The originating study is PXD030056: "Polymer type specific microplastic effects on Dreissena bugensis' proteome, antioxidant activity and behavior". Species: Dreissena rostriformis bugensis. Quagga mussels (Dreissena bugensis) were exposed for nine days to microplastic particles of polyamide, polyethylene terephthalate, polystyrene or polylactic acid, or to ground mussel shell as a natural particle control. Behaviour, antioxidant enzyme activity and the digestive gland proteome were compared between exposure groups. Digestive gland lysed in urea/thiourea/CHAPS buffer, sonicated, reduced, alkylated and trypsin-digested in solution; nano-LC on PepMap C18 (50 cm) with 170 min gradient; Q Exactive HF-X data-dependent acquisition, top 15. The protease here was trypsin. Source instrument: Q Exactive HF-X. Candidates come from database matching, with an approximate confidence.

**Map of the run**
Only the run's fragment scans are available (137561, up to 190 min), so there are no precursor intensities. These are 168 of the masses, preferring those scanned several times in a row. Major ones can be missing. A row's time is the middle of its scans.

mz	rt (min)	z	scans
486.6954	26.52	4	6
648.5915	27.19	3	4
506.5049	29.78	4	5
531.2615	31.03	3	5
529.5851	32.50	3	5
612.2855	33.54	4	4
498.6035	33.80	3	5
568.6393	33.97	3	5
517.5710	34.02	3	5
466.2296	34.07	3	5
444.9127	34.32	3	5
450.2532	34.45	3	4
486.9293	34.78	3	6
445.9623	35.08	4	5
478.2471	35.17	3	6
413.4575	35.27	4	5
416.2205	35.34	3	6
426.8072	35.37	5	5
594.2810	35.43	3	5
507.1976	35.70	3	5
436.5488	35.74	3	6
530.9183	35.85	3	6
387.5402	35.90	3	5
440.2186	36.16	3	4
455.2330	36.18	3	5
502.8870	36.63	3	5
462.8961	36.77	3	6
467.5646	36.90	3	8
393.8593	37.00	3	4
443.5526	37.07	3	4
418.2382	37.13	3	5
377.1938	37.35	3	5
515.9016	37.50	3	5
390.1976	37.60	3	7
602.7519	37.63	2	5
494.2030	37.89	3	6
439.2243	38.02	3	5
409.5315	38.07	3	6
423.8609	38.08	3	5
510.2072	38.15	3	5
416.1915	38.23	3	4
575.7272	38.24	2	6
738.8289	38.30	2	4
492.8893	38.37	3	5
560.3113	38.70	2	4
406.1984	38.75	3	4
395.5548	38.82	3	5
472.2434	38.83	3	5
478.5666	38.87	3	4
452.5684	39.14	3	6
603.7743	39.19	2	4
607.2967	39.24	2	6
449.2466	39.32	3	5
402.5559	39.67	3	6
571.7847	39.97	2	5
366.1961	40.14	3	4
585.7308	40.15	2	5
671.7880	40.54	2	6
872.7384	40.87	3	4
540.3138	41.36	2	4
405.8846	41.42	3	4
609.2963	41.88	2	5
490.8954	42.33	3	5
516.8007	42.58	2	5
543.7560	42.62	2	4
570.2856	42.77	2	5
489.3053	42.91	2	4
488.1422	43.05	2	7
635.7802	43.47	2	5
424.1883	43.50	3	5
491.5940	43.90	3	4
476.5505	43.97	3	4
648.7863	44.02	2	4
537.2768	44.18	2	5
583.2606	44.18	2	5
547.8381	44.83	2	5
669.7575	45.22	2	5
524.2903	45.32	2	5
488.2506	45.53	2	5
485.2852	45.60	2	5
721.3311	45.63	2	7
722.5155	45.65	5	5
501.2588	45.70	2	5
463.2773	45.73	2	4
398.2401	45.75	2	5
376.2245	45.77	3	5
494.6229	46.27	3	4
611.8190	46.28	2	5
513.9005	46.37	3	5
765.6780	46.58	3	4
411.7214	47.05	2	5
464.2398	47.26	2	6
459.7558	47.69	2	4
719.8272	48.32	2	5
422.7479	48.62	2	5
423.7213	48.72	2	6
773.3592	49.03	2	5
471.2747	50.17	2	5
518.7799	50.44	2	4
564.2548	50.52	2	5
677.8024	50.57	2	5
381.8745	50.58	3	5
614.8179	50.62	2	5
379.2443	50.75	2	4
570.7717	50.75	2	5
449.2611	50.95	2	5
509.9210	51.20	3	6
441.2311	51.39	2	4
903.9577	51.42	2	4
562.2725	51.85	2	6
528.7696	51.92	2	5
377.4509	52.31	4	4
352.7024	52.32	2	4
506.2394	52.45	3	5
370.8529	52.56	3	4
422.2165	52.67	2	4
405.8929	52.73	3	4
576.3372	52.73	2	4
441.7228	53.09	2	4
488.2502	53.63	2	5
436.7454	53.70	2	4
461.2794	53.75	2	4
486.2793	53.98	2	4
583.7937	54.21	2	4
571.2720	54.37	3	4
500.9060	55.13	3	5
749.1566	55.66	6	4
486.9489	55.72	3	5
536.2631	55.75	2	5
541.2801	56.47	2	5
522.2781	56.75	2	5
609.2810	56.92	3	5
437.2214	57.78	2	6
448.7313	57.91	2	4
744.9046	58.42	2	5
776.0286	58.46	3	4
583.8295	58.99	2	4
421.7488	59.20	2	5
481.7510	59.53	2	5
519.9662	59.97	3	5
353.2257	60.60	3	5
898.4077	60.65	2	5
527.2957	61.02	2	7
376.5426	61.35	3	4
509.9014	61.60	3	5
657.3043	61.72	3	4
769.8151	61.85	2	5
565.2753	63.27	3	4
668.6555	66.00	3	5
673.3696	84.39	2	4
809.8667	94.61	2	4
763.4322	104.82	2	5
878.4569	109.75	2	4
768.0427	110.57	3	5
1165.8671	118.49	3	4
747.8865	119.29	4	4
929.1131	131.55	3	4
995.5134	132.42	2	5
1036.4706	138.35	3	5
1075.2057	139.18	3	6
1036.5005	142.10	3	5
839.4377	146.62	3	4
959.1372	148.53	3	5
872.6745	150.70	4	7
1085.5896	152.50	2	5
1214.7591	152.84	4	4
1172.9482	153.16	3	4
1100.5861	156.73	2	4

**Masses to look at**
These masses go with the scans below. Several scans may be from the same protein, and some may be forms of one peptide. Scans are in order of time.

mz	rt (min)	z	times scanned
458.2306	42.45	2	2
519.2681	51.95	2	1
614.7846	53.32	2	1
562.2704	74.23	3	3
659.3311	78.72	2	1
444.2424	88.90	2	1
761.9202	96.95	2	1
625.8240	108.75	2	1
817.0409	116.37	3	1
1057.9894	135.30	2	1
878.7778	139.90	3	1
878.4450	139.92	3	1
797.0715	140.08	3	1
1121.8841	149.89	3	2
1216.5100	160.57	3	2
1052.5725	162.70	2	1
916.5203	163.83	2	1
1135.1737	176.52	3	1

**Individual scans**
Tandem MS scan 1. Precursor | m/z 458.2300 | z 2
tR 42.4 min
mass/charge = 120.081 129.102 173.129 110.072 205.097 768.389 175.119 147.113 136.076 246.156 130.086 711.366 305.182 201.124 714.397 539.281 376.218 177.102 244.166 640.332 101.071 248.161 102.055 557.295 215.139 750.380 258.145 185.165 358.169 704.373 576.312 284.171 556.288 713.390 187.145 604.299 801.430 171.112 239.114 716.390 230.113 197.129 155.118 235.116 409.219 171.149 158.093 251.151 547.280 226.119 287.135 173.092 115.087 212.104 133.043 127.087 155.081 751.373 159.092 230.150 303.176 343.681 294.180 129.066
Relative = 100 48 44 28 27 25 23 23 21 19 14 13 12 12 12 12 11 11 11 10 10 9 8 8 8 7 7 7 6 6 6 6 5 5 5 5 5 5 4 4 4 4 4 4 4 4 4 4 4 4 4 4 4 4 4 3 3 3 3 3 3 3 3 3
Labelled peaks: 120.08 (imm. F); 129.10 (y1-H2O+); 205.10 (b2+); 768.39 (y8+); 147.11 (y1+); 136.08 (imm. Y); 130.09 (y1-NH3+); 711.37 (y7+); 305.18 (y3+); 539.28 (y5+); 376.22 (y4+); 177.10 (a2+); 640.33 (y6+); 101.07 (internal-GA-CO); 248.16 (y2+); 750.38 (y8-H2O+); 230.11 (internal-GAT); 173.09 (internal-AT); 212.10 (internal-GAT-H2O); 155.08 (internal-AT-H2O); 230.15 (y2-H2O+); 129.07 (internal-GA)
Match: FGATYAGTK - 0.99
Protein: Uncharacterized protein (DPMN_079866, A0A9D4BIQ5, Dreissena polymorpha)

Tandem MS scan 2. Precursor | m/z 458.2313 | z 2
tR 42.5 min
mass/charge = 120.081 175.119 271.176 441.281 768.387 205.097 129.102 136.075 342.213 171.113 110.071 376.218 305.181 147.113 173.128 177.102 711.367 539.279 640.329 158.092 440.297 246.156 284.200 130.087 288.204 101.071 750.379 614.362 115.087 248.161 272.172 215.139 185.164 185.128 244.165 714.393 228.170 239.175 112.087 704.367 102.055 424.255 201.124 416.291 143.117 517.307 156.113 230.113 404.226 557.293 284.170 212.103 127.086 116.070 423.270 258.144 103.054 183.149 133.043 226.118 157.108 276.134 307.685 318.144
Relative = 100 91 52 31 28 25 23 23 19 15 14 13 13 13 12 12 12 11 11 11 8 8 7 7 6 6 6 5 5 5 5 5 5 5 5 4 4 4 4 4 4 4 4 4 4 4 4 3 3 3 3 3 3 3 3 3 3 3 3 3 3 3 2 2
The same precursor as scan 1 and at about the same time. The peaks in common include that scan's y1+, y2+, y3+, y4+, y5+, y6+, y7+ and y8+.
Labelled peaks: 120.08 (imm. F); 768.39 (y8+); 205.10 (b2+); 129.10 (y1-H2O+); 136.08 (imm. Y); 376.22 (y4+); 305.18 (y3+); 147.11 (y1+); 177.10 (a2+); 711.37 (y7+); 539.28 (y5+); 640.33 (y6+); 130.09 (y1-NH3+); 750.38 (y8-H2O+); 248.16 (y2+); 230.11 (internal-GAT); 212.10 (internal-GAT-H2O); 276.13 (b3+)
Match: FGATYAGTK - 0.99
Protein: Uncharacterized protein (DPMN_079866, A0A9D4BIQ5, Dreissena polymorpha)

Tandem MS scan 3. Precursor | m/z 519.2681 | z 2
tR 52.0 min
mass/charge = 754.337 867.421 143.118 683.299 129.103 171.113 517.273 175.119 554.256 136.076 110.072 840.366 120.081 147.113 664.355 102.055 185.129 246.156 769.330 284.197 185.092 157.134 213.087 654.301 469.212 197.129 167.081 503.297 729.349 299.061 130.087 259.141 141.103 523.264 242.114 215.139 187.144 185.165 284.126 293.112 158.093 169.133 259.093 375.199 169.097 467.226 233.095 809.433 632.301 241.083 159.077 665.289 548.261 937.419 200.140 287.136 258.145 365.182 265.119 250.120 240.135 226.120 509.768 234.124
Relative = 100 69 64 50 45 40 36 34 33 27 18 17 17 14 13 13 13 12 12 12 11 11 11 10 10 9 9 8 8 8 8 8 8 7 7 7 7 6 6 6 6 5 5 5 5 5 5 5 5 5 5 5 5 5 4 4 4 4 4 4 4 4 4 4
Labelled peaks: 754.34 (y6+); 867.42 (y7+); 143.12 (a2+); 683.30 (y5+); 171.11 (b2+); 175.12 (y1+); 554.26 (y4+); 136.08 (imm. Y); 102.06 (imm. E); 185.13 (internal-IA); 284.20 (b3+); 157.13 (internal-IA-CO); 293.11 (internal-YE); 158.09 (y1-NH3+); 467.23 (y3+); 665.29 (y5-H2O+); 287.14 (y2-NH3+); 265.12 (internal-YE-CO)
Match: AVIAESYER - 0.95
Protein: aconitate hydratase (DPMN_023080, A0A9D4RAE5, Dreissena polymorpha)

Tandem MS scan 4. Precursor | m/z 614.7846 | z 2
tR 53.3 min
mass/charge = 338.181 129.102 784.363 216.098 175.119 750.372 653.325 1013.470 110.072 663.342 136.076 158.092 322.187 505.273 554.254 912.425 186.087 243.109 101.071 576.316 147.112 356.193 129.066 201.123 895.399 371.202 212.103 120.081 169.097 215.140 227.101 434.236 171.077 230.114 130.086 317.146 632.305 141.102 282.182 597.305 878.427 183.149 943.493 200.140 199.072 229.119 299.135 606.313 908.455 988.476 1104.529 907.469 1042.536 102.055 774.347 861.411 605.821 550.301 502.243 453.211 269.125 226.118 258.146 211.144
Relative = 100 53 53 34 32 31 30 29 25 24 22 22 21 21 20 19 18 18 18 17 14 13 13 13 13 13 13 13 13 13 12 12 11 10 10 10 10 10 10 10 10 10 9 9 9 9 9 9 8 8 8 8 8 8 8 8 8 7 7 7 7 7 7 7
Labelled peaks: 338.18 (y2+); 784.36 (y6+); 216.10 (b2+); 175.12 (y1+); 653.33 (y5+); 1013.47 (y8+); 136.08 (imm. Y); 158.09 (y1-NH3+); 554.25 (y4+); 912.43 (y7+); 101.07 (imm. Q); 895.40 (y7-NH3+); 317.15 (b3+); 199.07 (b2-NH3+); 299.14 (b3-H2O+); 453.21 (y3+)
Match: TNTQMVTDYR - 0.99
Protein: Uncharacterized protein (DPMN_079866, A0A9D4BIQ5, Dreissena polymorpha)

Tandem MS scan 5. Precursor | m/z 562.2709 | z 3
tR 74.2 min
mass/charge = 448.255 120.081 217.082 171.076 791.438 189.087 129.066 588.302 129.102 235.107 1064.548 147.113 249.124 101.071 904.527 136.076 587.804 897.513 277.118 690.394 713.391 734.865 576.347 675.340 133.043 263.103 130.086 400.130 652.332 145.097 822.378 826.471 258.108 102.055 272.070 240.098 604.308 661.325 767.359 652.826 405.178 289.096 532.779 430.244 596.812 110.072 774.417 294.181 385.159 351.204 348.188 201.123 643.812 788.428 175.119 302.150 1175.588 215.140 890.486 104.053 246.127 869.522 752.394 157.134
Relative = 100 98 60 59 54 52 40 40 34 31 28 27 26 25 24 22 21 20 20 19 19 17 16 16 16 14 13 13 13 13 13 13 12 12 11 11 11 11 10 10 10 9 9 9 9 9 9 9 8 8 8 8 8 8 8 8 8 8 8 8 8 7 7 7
Labelled peaks: 448.26 (y4+); 120.08 (imm. F); 217.08 (b2+); 791.44 (y7+); 189.09 (a2+); 588.30 (y10-NH3++); 129.10 (y1-H2O+); 235.11 (internal-DF-CO); 1064.55 (y9+); 147.11 (y1+); 249.12 (internal-FE-CO); 101.07 (imm. Q); 904.53 (y8+); 587.80 (y10-H2O++); 277.12 (internal-FE); 690.39 (y6+); 734.87 (y12++); 576.35 (y5+); 133.04 (imm. C(cam)); 263.10 (internal-DF); 130.09 (y1-NH3+); 652.33 (y11-H2O++); 258.11 (internal-EQ); 102.06 (imm. E); 240.10 (internal-EQ-H2O); 661.33 (y11++); 652.83 (y11-NH3++); 405.18 (internal-FEQ); 289.10 (internal-QC[Carbamidomethyl]); 532.78 (y9++); 430.24 (y4-H2O+); 596.81 (y10++); 774.42 (y7-NH3+); 294.18 (y2+); 351.20 (y3+); 302.15 (internal-PGF); 1175.59 (y10-NH3+); 215.14 (internal-LT)
Match: TDFEQC[Carbamidomethyl]LTNKPGFK - 0.99
Protein: aconitate hydratase (DPMN_023080, A0A9D4RAE5, Dreissena polymorpha)

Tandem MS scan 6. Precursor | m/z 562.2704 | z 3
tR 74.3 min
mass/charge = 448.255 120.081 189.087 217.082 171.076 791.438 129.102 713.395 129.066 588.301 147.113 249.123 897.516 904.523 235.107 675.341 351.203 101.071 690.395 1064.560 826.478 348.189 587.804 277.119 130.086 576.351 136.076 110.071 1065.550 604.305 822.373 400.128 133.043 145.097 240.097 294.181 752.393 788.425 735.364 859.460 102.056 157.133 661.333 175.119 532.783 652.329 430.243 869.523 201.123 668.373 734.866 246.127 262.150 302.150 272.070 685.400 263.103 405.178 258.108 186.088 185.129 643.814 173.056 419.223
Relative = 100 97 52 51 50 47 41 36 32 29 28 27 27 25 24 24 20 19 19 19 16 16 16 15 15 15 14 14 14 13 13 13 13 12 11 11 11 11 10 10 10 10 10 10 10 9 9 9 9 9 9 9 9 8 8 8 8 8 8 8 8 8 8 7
The same precursor as scan 5 and at about the same time. Recurring here: that scan's y5+, y6+, y7+, y8+, y9+, y9++, y11++ and y12++.
Labelled peaks: 448.26 (y4+); 120.08 (imm. F); 189.09 (a2+); 217.08 (b2+); 791.44 (y7+); 129.10 (y1-H2O+); 588.30 (y10-NH3++); 147.11 (y1+); 249.12 (internal-FE-CO); 904.52 (y8+); 235.11 (internal-DF-CO); 351.20 (y3+); 101.07 (imm. Q); 690.40 (y6+); 1064.56 (y9+); 587.80 (y10-H2O++); 277.12 (internal-FE); 130.09 (y1-NH3+); 576.35 (y5+); 133.04 (imm. C(cam)); 240.10 (internal-EQ-H2O); 294.18 (y2+); 735.36 (y12++ 13C); 102.06 (imm. E); 661.33 (y11++); 532.78 (y9++); 652.33 (y11-H2O++); 430.24 (y4-H2O+); 734.87 (y12++); 302.15 (internal-PGF); 263.10 (internal-DF); 405.18 (internal-FEQ); 258.11 (internal-EQ)
Match: TDFEQC[Carbamidomethyl]LTNKPGFK - 0.99
Protein: aconitate hydratase (DPMN_023080, A0A9D4RAE5, Dreissena polymorpha)

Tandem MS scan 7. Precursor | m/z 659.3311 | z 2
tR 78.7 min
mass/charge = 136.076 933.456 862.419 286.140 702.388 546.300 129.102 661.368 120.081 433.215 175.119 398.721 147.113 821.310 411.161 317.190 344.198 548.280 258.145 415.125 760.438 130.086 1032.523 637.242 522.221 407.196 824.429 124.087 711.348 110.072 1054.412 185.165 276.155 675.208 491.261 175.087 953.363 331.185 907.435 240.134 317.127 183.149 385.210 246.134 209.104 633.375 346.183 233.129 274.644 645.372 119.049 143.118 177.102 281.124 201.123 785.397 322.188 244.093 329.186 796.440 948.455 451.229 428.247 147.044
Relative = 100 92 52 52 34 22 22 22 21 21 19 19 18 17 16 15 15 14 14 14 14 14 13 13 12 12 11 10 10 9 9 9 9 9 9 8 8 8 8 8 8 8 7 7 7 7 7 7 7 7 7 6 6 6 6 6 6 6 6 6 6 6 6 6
Labelled peaks: 933.46 (y9+); 862.42 (y8+); 286.14 (b3+); 702.39 (y7+); 546.30 (y5+); 433.22 (y4+); 175.12 (y1+); 258.15 (a3+); 1032.52 (y10+); 317.13 (internal-C[Carbamidomethyl]GV); 385.21 (b4+); 346.18 (y3+); 645.37 (y6+)
Match: GDLVAC[Carbamidomethyl]GVLSGNR - 0.99
Protein: aconitate hydratase (DPMN_023080, A0A9D4RAE5, Dreissena polymorpha)

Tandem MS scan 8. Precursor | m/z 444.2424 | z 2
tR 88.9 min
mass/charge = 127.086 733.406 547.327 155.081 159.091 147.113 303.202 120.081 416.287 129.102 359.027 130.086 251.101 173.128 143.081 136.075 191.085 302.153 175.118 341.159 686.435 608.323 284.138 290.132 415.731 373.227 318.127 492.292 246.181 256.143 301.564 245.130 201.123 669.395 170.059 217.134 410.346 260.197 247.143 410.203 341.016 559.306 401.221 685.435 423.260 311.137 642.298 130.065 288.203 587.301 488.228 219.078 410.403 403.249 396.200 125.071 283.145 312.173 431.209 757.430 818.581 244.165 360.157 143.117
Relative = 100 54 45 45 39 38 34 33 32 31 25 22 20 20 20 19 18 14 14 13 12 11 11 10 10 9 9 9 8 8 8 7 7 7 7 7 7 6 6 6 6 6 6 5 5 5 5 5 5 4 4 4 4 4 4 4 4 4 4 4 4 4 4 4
Labelled peaks: 127.09 (a2+); 733.41 (y6+); 547.33 (y5+); 155.08 (b2+); 159.09 (imm. W); 147.11 (y1+); 303.20 (y3+); 416.29 (y4+); 129.10 (y1-H2O+); 130.09 (y1-NH3+); 302.15 (internal-MLG); 341.16 (b3+); 284.14 (internal-PW); 290.13 (internal-WM-CO); 415.73 (y7++); 318.13 (internal-WM); 246.18 (y2+); 256.14 (internal-PW-CO); 245.13 (internal-ML); 217.13 (internal-ML-CO); 401.22 (internal-MLGV); 488.23 (internal-WMLG); 431.21 (internal-WML)
Match: GPWMLGVK - 0.99
Protein: aconitate hydratase (DPMN_023080, A0A9D4RAE5, Dreissena polymorpha)

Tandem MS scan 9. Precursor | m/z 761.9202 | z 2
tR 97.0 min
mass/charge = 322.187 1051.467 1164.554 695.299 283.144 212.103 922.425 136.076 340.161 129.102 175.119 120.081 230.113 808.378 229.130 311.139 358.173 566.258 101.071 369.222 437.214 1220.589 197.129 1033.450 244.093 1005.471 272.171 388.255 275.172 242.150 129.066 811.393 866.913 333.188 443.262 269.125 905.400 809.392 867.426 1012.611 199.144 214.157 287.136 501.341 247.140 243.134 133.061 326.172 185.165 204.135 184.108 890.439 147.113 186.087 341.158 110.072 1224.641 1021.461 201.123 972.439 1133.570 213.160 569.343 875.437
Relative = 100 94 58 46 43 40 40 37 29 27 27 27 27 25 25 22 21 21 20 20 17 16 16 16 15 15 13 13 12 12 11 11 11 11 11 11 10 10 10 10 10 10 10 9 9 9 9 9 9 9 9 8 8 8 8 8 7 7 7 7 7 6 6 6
Labelled peaks: 283.14 (a2+); 136.08 (imm. Y); 129.10 (y1-H2O+); 120.08 (imm. F); 311.14 (b2+); 101.07 (imm. Q); 1005.47 (b9-NH3+); 388.26 (y4+); 275.17 (y3+); 1012.61 (y10+); 501.34 (y5+); 204.14 (y2+); 147.11 (y1+)
Match: YFAEGQQVVILAGK - 0.99
Protein: aconitate hydratase (DPMN_023080, A0A9D4RAE5, Dreissena polymorpha)
Probably mixed in: AGTQIENIEEDFR [z=2] - 129.07 (b2+); 175.12 (y1+); 230.11 (b3+); 322.19 (y2+); 358.17 (b4+); 437.21 (y3+); 566.26 (y4+); 695.30 (y5+); 808.38 (y6+); 922.43 (y7+); 1051.47 (y8+); 1164.55 (y9+)

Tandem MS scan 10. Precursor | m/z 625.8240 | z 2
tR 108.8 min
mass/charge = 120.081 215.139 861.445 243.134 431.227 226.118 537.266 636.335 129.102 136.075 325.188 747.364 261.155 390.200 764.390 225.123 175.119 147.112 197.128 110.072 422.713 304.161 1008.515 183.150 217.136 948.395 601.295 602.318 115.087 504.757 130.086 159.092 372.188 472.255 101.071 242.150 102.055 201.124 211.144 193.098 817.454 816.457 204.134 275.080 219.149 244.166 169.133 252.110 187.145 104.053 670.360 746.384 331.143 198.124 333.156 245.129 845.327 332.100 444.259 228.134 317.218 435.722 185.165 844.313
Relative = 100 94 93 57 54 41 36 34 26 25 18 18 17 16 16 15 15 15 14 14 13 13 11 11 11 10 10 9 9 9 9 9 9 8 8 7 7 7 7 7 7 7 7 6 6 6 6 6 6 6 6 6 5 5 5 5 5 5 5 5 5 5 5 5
Labelled peaks: 120.08 (imm. F); 215.14 (a2+); 861.45 (b7+); 243.13 (b2+); 431.23 (y8++); 226.12 (internal-PQ); 537.27 (y5+); 636.34 (y6+); 129.10 (y1-H2O+); 325.19 (internal-PQV); 747.36 (y7-NH3+); 261.16 (y3+); 390.20 (b3+); 764.39 (y7+); 225.12 (b2-H2O+); 147.11 (y1+); 422.71 (y8-NH3++); 1008.52 (y9+); 601.30 (internal-PQVFE); 504.76 (y9++); 130.09 (y1-NH3+); 372.19 (b3-H2O+); 472.26 (internal-FPQV); 101.07 (imm. Q); 102.06 (a1+); 204.13 (y2+); 746.38 (y7-H2O+); 198.12 (internal-PQ-CO); 245.13 (internal-FP); 228.13 (internal-QV)
Match: ELFPQVFEGGK - 0.99
Protein: Uncharacterized protein (DPMN_079866, A0A9D4BIQ5, Dreissena polymorpha)

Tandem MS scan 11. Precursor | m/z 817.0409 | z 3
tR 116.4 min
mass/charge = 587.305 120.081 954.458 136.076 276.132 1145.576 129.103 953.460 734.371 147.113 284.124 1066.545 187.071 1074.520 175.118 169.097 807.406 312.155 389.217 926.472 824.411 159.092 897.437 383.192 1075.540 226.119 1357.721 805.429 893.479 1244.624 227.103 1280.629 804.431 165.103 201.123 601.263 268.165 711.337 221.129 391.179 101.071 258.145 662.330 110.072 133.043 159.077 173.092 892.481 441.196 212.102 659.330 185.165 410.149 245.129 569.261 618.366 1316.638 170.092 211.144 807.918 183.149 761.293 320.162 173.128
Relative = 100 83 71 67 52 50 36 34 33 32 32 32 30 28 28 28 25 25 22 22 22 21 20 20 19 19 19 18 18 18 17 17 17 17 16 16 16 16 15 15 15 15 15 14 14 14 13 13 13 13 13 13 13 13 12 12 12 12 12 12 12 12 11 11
Labelled peaks: 587.31 (y5+); 120.08 (imm. F); 954.46 (y8+); 136.08 (imm. Y); 129.10 (y1-H2O+); 734.37 (y6+); 147.11 (y1+); 312.16 (internal-PVD); 897.44 (y7+); 601.26 (b6-NH3+); 268.17 (b3-H2O+); 391.18 (y3+); 258.15 (y2-H2O+); 133.04 (imm. C(cam)); 173.09 (b2+); 441.20 (internal-PVDE); 761.29 (b7-NH3+); 320.16 (internal-VGY)
Match: ATISNMC[Carbamidomethyl]PEYGATVGYFPVDEK - 0.90
Protein: aconitate hydratase (DPMN_023080, A0A9D4RAE5, Dreissena polymorpha)

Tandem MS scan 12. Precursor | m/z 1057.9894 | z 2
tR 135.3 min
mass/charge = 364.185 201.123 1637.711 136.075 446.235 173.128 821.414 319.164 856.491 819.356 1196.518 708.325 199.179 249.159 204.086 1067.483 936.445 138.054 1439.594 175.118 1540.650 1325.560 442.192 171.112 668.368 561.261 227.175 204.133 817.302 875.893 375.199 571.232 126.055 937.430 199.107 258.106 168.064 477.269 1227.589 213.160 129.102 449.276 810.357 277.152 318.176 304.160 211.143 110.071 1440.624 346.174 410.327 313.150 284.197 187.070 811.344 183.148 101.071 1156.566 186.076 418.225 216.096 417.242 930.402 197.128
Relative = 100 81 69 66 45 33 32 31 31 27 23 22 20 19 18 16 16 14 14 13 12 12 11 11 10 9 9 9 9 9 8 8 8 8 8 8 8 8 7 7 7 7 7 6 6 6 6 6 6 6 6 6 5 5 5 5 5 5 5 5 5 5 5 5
Labelled peaks: 364.19 (b3+); 201.12 (b2+); 1637.71 (y14+); 136.08 (imm. Y); 446.24 (y4+); 173.13 (a2+); 821.41 (y7+); 819.36 (y14++); 1196.52 (y10+); 708.33 (y6+); 249.16 (internal-YL-CO); 1067.48 (y9+); 936.45 (y8+); 1439.59 (y12+); 175.12 (y1+); 1540.65 (y13+); 1325.56 (y11+); 442.19 (internal-PTNE); 171.11 (internal-PT-CO); 561.26 (y5+); 875.89 (y15++); 375.20 (y3+); 571.23 (internal-PTNEE); 199.11 (internal-PT); 258.11 (internal-DAA); 477.27 (b4+); 449.28 (a4+); 810.36 (y14-H2O++); 277.15 (internal-YL); 304.16 (y2+); 211.14 (internal-LP); 346.17 (b3-H2O+); 313.15 (internal-PTN); 187.07 (internal-DA); 183.15 (internal-LP-CO); 216.10 (internal-TN)
Match: TVYLPTNEEMDIFDAAER at M+1 - 0.99
Protein: aconitate hydratase (DPMN_023080, A0A9D4RAE5, Dreissena polymorpha)

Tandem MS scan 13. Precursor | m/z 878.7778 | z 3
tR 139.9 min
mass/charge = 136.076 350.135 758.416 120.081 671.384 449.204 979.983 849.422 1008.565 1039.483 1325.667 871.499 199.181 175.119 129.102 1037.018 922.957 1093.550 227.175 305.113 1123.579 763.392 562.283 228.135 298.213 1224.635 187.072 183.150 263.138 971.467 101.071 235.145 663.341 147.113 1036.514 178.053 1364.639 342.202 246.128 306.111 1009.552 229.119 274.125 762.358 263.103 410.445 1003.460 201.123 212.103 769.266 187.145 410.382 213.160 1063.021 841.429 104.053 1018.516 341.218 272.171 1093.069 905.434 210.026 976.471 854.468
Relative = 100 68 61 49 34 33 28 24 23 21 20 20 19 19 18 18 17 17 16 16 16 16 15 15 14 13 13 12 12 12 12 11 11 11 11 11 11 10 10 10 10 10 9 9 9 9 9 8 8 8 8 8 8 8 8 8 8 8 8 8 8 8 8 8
Labelled peaks: 136.08 (imm. Y); 350.14 (b3+); 758.42 (y8+); 120.08 (imm. F); 671.38 (y7+); 449.20 (b4+); 979.98 (y19++); 849.42 (y17++); 1008.57 (y10+); 1325.67 (y13+); 871.50 (y9+); 199.18 (internal-LL-CO); 175.12 (y1+); 1037.02 (y20++ 13C); 922.96 (y18++); 227.18 (internal-LL); 1123.58 (y11+); 763.39 (y15++); 562.28 (b5+); 228.14 (internal-LN); 1224.64 (y12+); 187.07 (b2+); 263.14 (internal-YV); 971.47 (y19-NH3++); 235.15 (internal-YV-CO); 663.34 (y13++); 1036.51 (y20++); 201.12 (internal-SI); 213.16 (internal-VL); 341.22 (internal-LLN); 1093.07 (y21++); 976.47 (b9-NH3+); 854.47 (y9-NH3+)
Match: DAYVLLNFGDSITTDHISPAGSIAR at M+1 - 0.98
Protein: aconitate hydratase (DPMN_023080, A0A9D4RAE5, Dreissena polymorpha)

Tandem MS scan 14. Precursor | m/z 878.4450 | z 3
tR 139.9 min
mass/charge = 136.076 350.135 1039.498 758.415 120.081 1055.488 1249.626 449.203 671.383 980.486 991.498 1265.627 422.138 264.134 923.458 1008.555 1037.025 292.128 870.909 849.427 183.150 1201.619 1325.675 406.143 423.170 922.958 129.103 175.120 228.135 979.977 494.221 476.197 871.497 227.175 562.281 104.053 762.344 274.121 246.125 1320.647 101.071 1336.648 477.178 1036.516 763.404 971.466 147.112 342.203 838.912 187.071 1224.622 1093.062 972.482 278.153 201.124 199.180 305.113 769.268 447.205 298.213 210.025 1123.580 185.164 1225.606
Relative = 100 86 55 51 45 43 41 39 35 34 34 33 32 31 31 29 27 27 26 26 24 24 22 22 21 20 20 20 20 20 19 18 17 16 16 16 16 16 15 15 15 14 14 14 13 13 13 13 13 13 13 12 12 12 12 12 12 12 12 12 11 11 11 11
Labelled peaks: 136.08 (imm. Y); 350.14 (b3+); 758.42 (y8+); 120.08 (imm. F); 449.20 (b4+); 671.38 (y7+); 980.49 (y19++ 13C); 923.46 (y18++ 13C); 1008.56 (y10+); 1037.03 (y20++ 13C); 849.43 (y17++); 1325.68 (y13+); 922.96 (y18++); 175.12 (y1+); 228.14 (internal-LN); 979.98 (y19++); 871.50 (y9+); 227.18 (internal-LL); 562.28 (b5+); 1036.52 (y20++); 763.40 (y15++); 971.47 (y19-NH3++); 187.07 (b2+); 1224.62 (y12+); 1093.06 (y21++); 201.12 (internal-SI); 199.18 (internal-LL-CO); 1123.58 (y11+)
Match: DAYVLLNFGDSITTDHISPAGSIAR - 0.99
Protein: aconitate hydratase (DPMN_023080, A0A9D4RAE5, Dreissena polymorpha)

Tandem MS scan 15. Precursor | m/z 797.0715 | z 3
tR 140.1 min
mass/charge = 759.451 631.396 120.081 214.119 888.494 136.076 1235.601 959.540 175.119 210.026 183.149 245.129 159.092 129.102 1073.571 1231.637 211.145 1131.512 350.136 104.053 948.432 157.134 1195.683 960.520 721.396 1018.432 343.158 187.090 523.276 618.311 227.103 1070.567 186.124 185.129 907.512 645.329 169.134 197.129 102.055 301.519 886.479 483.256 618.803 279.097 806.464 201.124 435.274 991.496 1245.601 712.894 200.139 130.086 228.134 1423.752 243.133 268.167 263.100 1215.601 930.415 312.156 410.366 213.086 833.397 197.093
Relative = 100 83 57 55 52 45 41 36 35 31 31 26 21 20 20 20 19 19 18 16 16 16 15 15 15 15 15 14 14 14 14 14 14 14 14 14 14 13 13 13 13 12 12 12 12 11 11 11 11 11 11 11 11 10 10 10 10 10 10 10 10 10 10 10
Labelled peaks: none made
Match: unknown

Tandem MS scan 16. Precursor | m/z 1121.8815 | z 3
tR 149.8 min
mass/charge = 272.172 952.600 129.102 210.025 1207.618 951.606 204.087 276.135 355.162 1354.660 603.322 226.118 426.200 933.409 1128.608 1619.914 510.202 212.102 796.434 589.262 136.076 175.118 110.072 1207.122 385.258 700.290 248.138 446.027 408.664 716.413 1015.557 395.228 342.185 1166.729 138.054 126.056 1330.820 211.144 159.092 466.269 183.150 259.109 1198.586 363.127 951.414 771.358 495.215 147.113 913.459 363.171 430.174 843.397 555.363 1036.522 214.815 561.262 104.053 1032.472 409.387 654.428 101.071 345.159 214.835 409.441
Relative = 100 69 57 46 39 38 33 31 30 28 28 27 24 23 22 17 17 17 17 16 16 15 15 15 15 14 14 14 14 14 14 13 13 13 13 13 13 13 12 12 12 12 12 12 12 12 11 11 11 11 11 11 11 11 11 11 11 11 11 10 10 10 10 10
Labelled peaks: 129.10 (y1-H2O+); 1207.62 (y23++ 13C); 276.14 (b2+); 355.16 (internal-PQE); 603.32 (y5+); 426.20 (internal-PQEA); 933.41 (b8-H2O+); 1128.61 (y10+); 589.26 (internal-PQEAY); 136.08 (imm. Y); 110.07 (imm. H); 1207.12 (y23++); 700.29 (b6-NH3+); 248.14 (a2+); 716.41 (y6+); 395.23 (y3+); 342.19 (internal-PIM); 466.27 (y4+); 259.11 (b2-NH3+); 1198.59 (y23-NH3++); 951.41 (b8+); 147.11 (y1+); 363.17 (b3+); 1036.52 (y20++); 104.05 (imm. M); 101.07 (a1+); 345.16 (b3-H2O+)
Match: QFSPQEAYPIMLGDTDASGNLNANIIHAFTK - 0.90
Protein: Uncharacterized protein (DPMN_079866, A0A9D4BIQ5, Dreissena polymorpha)

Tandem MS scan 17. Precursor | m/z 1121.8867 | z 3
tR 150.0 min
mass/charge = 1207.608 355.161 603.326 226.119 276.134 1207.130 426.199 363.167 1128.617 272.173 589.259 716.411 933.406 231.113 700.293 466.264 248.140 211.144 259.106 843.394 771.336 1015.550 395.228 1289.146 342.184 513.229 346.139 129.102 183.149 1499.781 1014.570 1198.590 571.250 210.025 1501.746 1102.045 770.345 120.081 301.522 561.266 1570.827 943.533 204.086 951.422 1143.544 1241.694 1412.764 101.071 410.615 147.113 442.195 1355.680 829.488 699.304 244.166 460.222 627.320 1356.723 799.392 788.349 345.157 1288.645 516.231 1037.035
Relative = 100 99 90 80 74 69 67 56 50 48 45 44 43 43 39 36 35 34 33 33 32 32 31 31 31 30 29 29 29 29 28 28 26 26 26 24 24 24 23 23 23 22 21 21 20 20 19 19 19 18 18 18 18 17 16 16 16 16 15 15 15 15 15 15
The same precursor as scan 16 and at about the same time. The peaks in common include that scan's b8+, y1+, y3+, y4+, y5+, y6+, y10+ and y23++.
Labelled peaks: 355.16 (internal-PQE); 603.33 (y5+); 226.12 (internal-PQ); 276.13 (b2+); 1207.13 (y23++); 426.20 (internal-PQEA); 363.17 (b3+); 1128.62 (y10+); 589.26 (internal-PQEAY); 716.41 (y6+); 933.41 (b8-H2O+); 700.29 (b6-NH3+); 466.26 (y4+); 248.14 (a2+); 211.14 (internal-PI); 259.11 (b2-NH3+); 771.34 (b7-NH3+); 395.23 (y3+); 1289.15 (y24++ 13C); 342.18 (internal-PIM); 346.14 (b3-NH3+); 129.10 (y1-H2O+); 183.15 (internal-PI-CO); 1499.78 (y14+); 1014.57 (y9+); 1198.59 (y23-NH3++); 571.25 (b5-NH3+); 1102.05 (y21++); 770.35 (b7-H2O+); 120.08 (imm. F); 1570.83 (y15+); 943.53 (y8+); 951.42 (b8+); 1143.54 (b10-H2O+); 1241.69 (y11+); 1412.76 (y13+); 101.07 (a1+); 147.11 (y1+); 442.20 (internal-SPQE); 829.49 (y7+); 699.30 (b6-H2O+); 460.22 (b4+); 627.32 (internal-PIMLGD); 788.35 (b7+); 345.16 (b3-H2O+); 1288.65 (y24++)
Match: QFSPQEAYPIMLGDTDASGNLNANIIHAFTK - 0.99
Protein: Uncharacterized protein (DPMN_079866, A0A9D4BIQ5, Dreissena polymorpha)

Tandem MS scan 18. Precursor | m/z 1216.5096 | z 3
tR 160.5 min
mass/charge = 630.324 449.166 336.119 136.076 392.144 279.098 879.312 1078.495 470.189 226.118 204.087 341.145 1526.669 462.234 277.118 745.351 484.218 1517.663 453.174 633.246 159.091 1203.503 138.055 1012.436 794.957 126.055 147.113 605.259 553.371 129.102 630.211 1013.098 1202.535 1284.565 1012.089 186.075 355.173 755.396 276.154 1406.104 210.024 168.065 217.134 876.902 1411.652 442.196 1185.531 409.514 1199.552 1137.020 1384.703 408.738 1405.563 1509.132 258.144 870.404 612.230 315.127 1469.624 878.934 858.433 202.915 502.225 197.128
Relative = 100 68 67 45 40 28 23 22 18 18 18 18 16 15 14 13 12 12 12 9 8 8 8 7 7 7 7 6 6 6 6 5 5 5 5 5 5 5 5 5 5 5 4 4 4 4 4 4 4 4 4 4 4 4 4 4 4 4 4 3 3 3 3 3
Labelled peaks: none made
Match: not identified

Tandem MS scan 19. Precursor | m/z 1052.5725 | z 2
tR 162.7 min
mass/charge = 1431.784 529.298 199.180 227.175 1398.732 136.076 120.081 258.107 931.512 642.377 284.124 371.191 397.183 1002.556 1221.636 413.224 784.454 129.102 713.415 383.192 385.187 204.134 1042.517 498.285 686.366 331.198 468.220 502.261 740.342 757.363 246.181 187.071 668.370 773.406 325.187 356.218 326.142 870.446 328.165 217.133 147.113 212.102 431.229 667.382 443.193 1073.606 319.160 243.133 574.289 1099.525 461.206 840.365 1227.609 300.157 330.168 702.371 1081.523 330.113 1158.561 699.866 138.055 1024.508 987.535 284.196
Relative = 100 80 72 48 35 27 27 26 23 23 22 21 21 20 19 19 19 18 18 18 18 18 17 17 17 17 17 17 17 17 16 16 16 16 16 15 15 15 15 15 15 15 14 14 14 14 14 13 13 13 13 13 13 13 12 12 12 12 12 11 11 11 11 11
Labelled peaks: 1431.78 (y14+); 199.18 (a2+); 227.18 (b2+); 120.08 (imm. F); 1221.64 (y12+); 129.10 (y1-H2O+); 331.20 (y3+); 502.26 (y5+); 668.37 (y7-H2O+); 773.41 (y8+); 356.22 (b3+); 147.11 (y1+); 574.29 (b5+); 461.21 (internal-LESM); 330.17 (internal-LES); 987.54 (y10+)
Match: LLESMVPISFTLSAIGNPSK - 0.99
Protein: Uncharacterized protein (DPMN_079866, A0A9D4BIQ5, Dreissena polymorpha)

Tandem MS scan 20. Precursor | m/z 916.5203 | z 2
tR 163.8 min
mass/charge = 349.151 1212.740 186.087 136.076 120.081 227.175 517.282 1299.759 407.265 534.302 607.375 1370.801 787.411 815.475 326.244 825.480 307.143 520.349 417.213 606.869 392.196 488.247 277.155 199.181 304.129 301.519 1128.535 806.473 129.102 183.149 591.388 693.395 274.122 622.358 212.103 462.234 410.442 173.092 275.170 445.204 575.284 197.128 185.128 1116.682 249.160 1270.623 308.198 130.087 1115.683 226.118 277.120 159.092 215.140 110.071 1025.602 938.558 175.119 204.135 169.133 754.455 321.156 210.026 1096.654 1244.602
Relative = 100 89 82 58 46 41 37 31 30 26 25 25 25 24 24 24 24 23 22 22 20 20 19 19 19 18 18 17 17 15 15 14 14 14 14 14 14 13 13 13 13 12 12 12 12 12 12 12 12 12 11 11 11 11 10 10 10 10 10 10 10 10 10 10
Labelled peaks: 349.15 (b3+); 1212.74 (y12+); 186.09 (b2+); 136.08 (imm. Y); 1299.76 (y13+); 407.27 (internal-PPLV); 607.38 (y12++ 13C); 1370.80 (y14+); 815.48 (y16-NH3++); 326.24 (internal-LVI); 520.35 (internal-PPLVI); 606.87 (y12++); 277.16 (internal-YL); 806.47 (y8+); 129.10 (y1-H2O+); 591.39 (internal-PPLVIA); 693.40 (y7+); 622.36 (y6+); 462.23 (b4+); 275.17 (y3+); 445.20 (b4-NH3+); 185.13 (internal-LA); 1116.68 (y11+ 13C); 249.16 (internal-YL-CO); 308.20 (internal-PPL); 130.09 (y1-NH3+); 1115.68 (y11+); 204.14 (y2+); 321.16 (a3+)
Match: ANYLASPPLVIAYALAGK - 0.99
Protein: aconitate hydratase (DPMN_023080, A0A9D4RAE5, Dreissena polymorpha)

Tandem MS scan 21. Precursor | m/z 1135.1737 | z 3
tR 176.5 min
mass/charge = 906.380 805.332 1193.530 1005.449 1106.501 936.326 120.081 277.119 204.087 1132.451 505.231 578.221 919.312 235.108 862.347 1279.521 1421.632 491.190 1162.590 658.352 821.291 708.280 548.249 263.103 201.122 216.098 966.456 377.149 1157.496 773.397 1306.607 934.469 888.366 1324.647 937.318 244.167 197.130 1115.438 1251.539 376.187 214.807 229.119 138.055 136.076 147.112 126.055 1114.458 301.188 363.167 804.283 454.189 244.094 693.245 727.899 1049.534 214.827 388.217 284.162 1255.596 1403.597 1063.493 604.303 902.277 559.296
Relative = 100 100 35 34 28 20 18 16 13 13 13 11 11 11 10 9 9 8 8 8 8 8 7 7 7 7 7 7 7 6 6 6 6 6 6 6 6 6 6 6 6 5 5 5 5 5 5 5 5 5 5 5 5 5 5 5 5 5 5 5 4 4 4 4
Labelled peaks: 906.38 (y8+); 1193.53 (y11+); 1005.45 (y9+); 1106.50 (y10+); 936.33 (b8+); 120.08 (imm. F); 277.12 (internal-FE); 1132.45 (b10+); 505.23 (internal-FELD); 578.22 (b5+); 919.31 (b8-NH3+); 235.11 (a2+); 1279.52 (b11+); 1421.63 (y13+); 491.19 (b4+); 658.35 (internal-PVFSQV); 821.29 (b7+); 548.25 (y5+); 263.10 (b2+); 201.12 (internal-LS); 216.10 (internal-SQ); 377.15 (b3+); 1306.61 (y12+); 888.37 (y8-H2O+); 244.17 (y2+); 197.13 (internal-PV); 1115.44 (b10-NH3+); 376.19 (internal-VFE); 229.12 (internal-LD); 147.11 (y1+); 1114.46 (b10-H2O+); 301.19 (y3+); 363.17 (internal-FSQ); 804.28 (b7-NH3+); 244.09 (internal-DQ); 693.25 (b6+); 388.22 (y4+); 284.16 (y3-NH3+)
Match: DFNNSDQDPVFSQVFELDLSTVSPC[Propionamide]C[Carbamidomethyl]SGPK - 0.70; alternatively something unlisted - 0.30
Protein: aconitate hydratase (DPMN_023080, A0A9D4RAE5, Dreissena polymorpha), if the peptide is right

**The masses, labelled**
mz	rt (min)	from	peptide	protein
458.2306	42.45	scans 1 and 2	FGATYAGTK	Uncharacterized protein (A0A9D4BIQ5)
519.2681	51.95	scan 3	AVIAESYER	aconitate hydratase (A0A9D4RAE5)
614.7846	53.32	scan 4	TNTQMVTDYR	Uncharacterized protein (A0A9D4BIQ5)
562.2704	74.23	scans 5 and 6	TDFEQC[Carbamidomethyl]LTNKPGFK	aconitate hydratase (A0A9D4RAE5)
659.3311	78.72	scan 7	GDLVAC[Carbamidomethyl]GVLSGNR	aconitate hydratase (A0A9D4RAE5)
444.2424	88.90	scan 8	GPWMLGVK	aconitate hydratase (A0A9D4RAE5)
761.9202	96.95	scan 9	YFAEGQQVVILAGK	aconitate hydratase (A0A9D4RAE5)
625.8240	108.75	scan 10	ELFPQVFEGGK	Uncharacterized protein (A0A9D4BIQ5)
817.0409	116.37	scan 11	ATISNMC[Carbamidomethyl]PEYGATVGYFPVDEK	aconitate hydratase (A0A9D4RAE5)
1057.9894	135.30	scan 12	TVYLPTNEEMDIFDAAER at M+1	aconitate hydratase (A0A9D4RAE5)
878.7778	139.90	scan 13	DAYVLLNFGDSITTDHISPAGSIAR at M+1	aconitate hydratase (A0A9D4RAE5)
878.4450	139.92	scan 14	DAYVLLNFGDSITTDHISPAGSIAR	aconitate hydratase (A0A9D4RAE5)
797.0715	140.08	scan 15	not assigned	-
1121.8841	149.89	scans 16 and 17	QFSPQEAYPIMLGDTDASGNLNANIIHAFTK	Uncharacterized protein (A0A9D4BIQ5)
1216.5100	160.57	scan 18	not assigned	-
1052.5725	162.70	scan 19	LLESMVPISFTLSAIGNPSK	Uncharacterized protein (A0A9D4BIQ5)
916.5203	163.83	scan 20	ANYLASPPLVIAYALAGK	aconitate hydratase (A0A9D4RAE5)
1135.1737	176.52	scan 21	DFNNSDQDPVFSQVFELDLSTVSPC[Propionamide]C[Carbamidomethyl]SGPK (uncertain)	aconitate hydratase (A0A9D4RAE5), if the peptide is right

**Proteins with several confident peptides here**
- Scans 1, 2, 4, 10, 16, 17 and 19: 5 peptides of Uncharacterized protein (DPMN_079866, A0A9D4BIQ5, Dreissena polymorpha). These scans cover residues 75-85, 114-153, 168-177 and 322-341 of its 353 residues.
- Scans 3, 5, 6, 7, 8, 9, 11, 12, 13, 14 and 20: 9 peptides of aconitate hydratase (DPMN_023080, A0A9D4RAE5, Dreissena polymorpha). These scans cover residues 85-106, 178-191, 315-327, 339-356, 455-479, 532-563 and 577-593 of its 684 residues. Scan 21 may belong here too.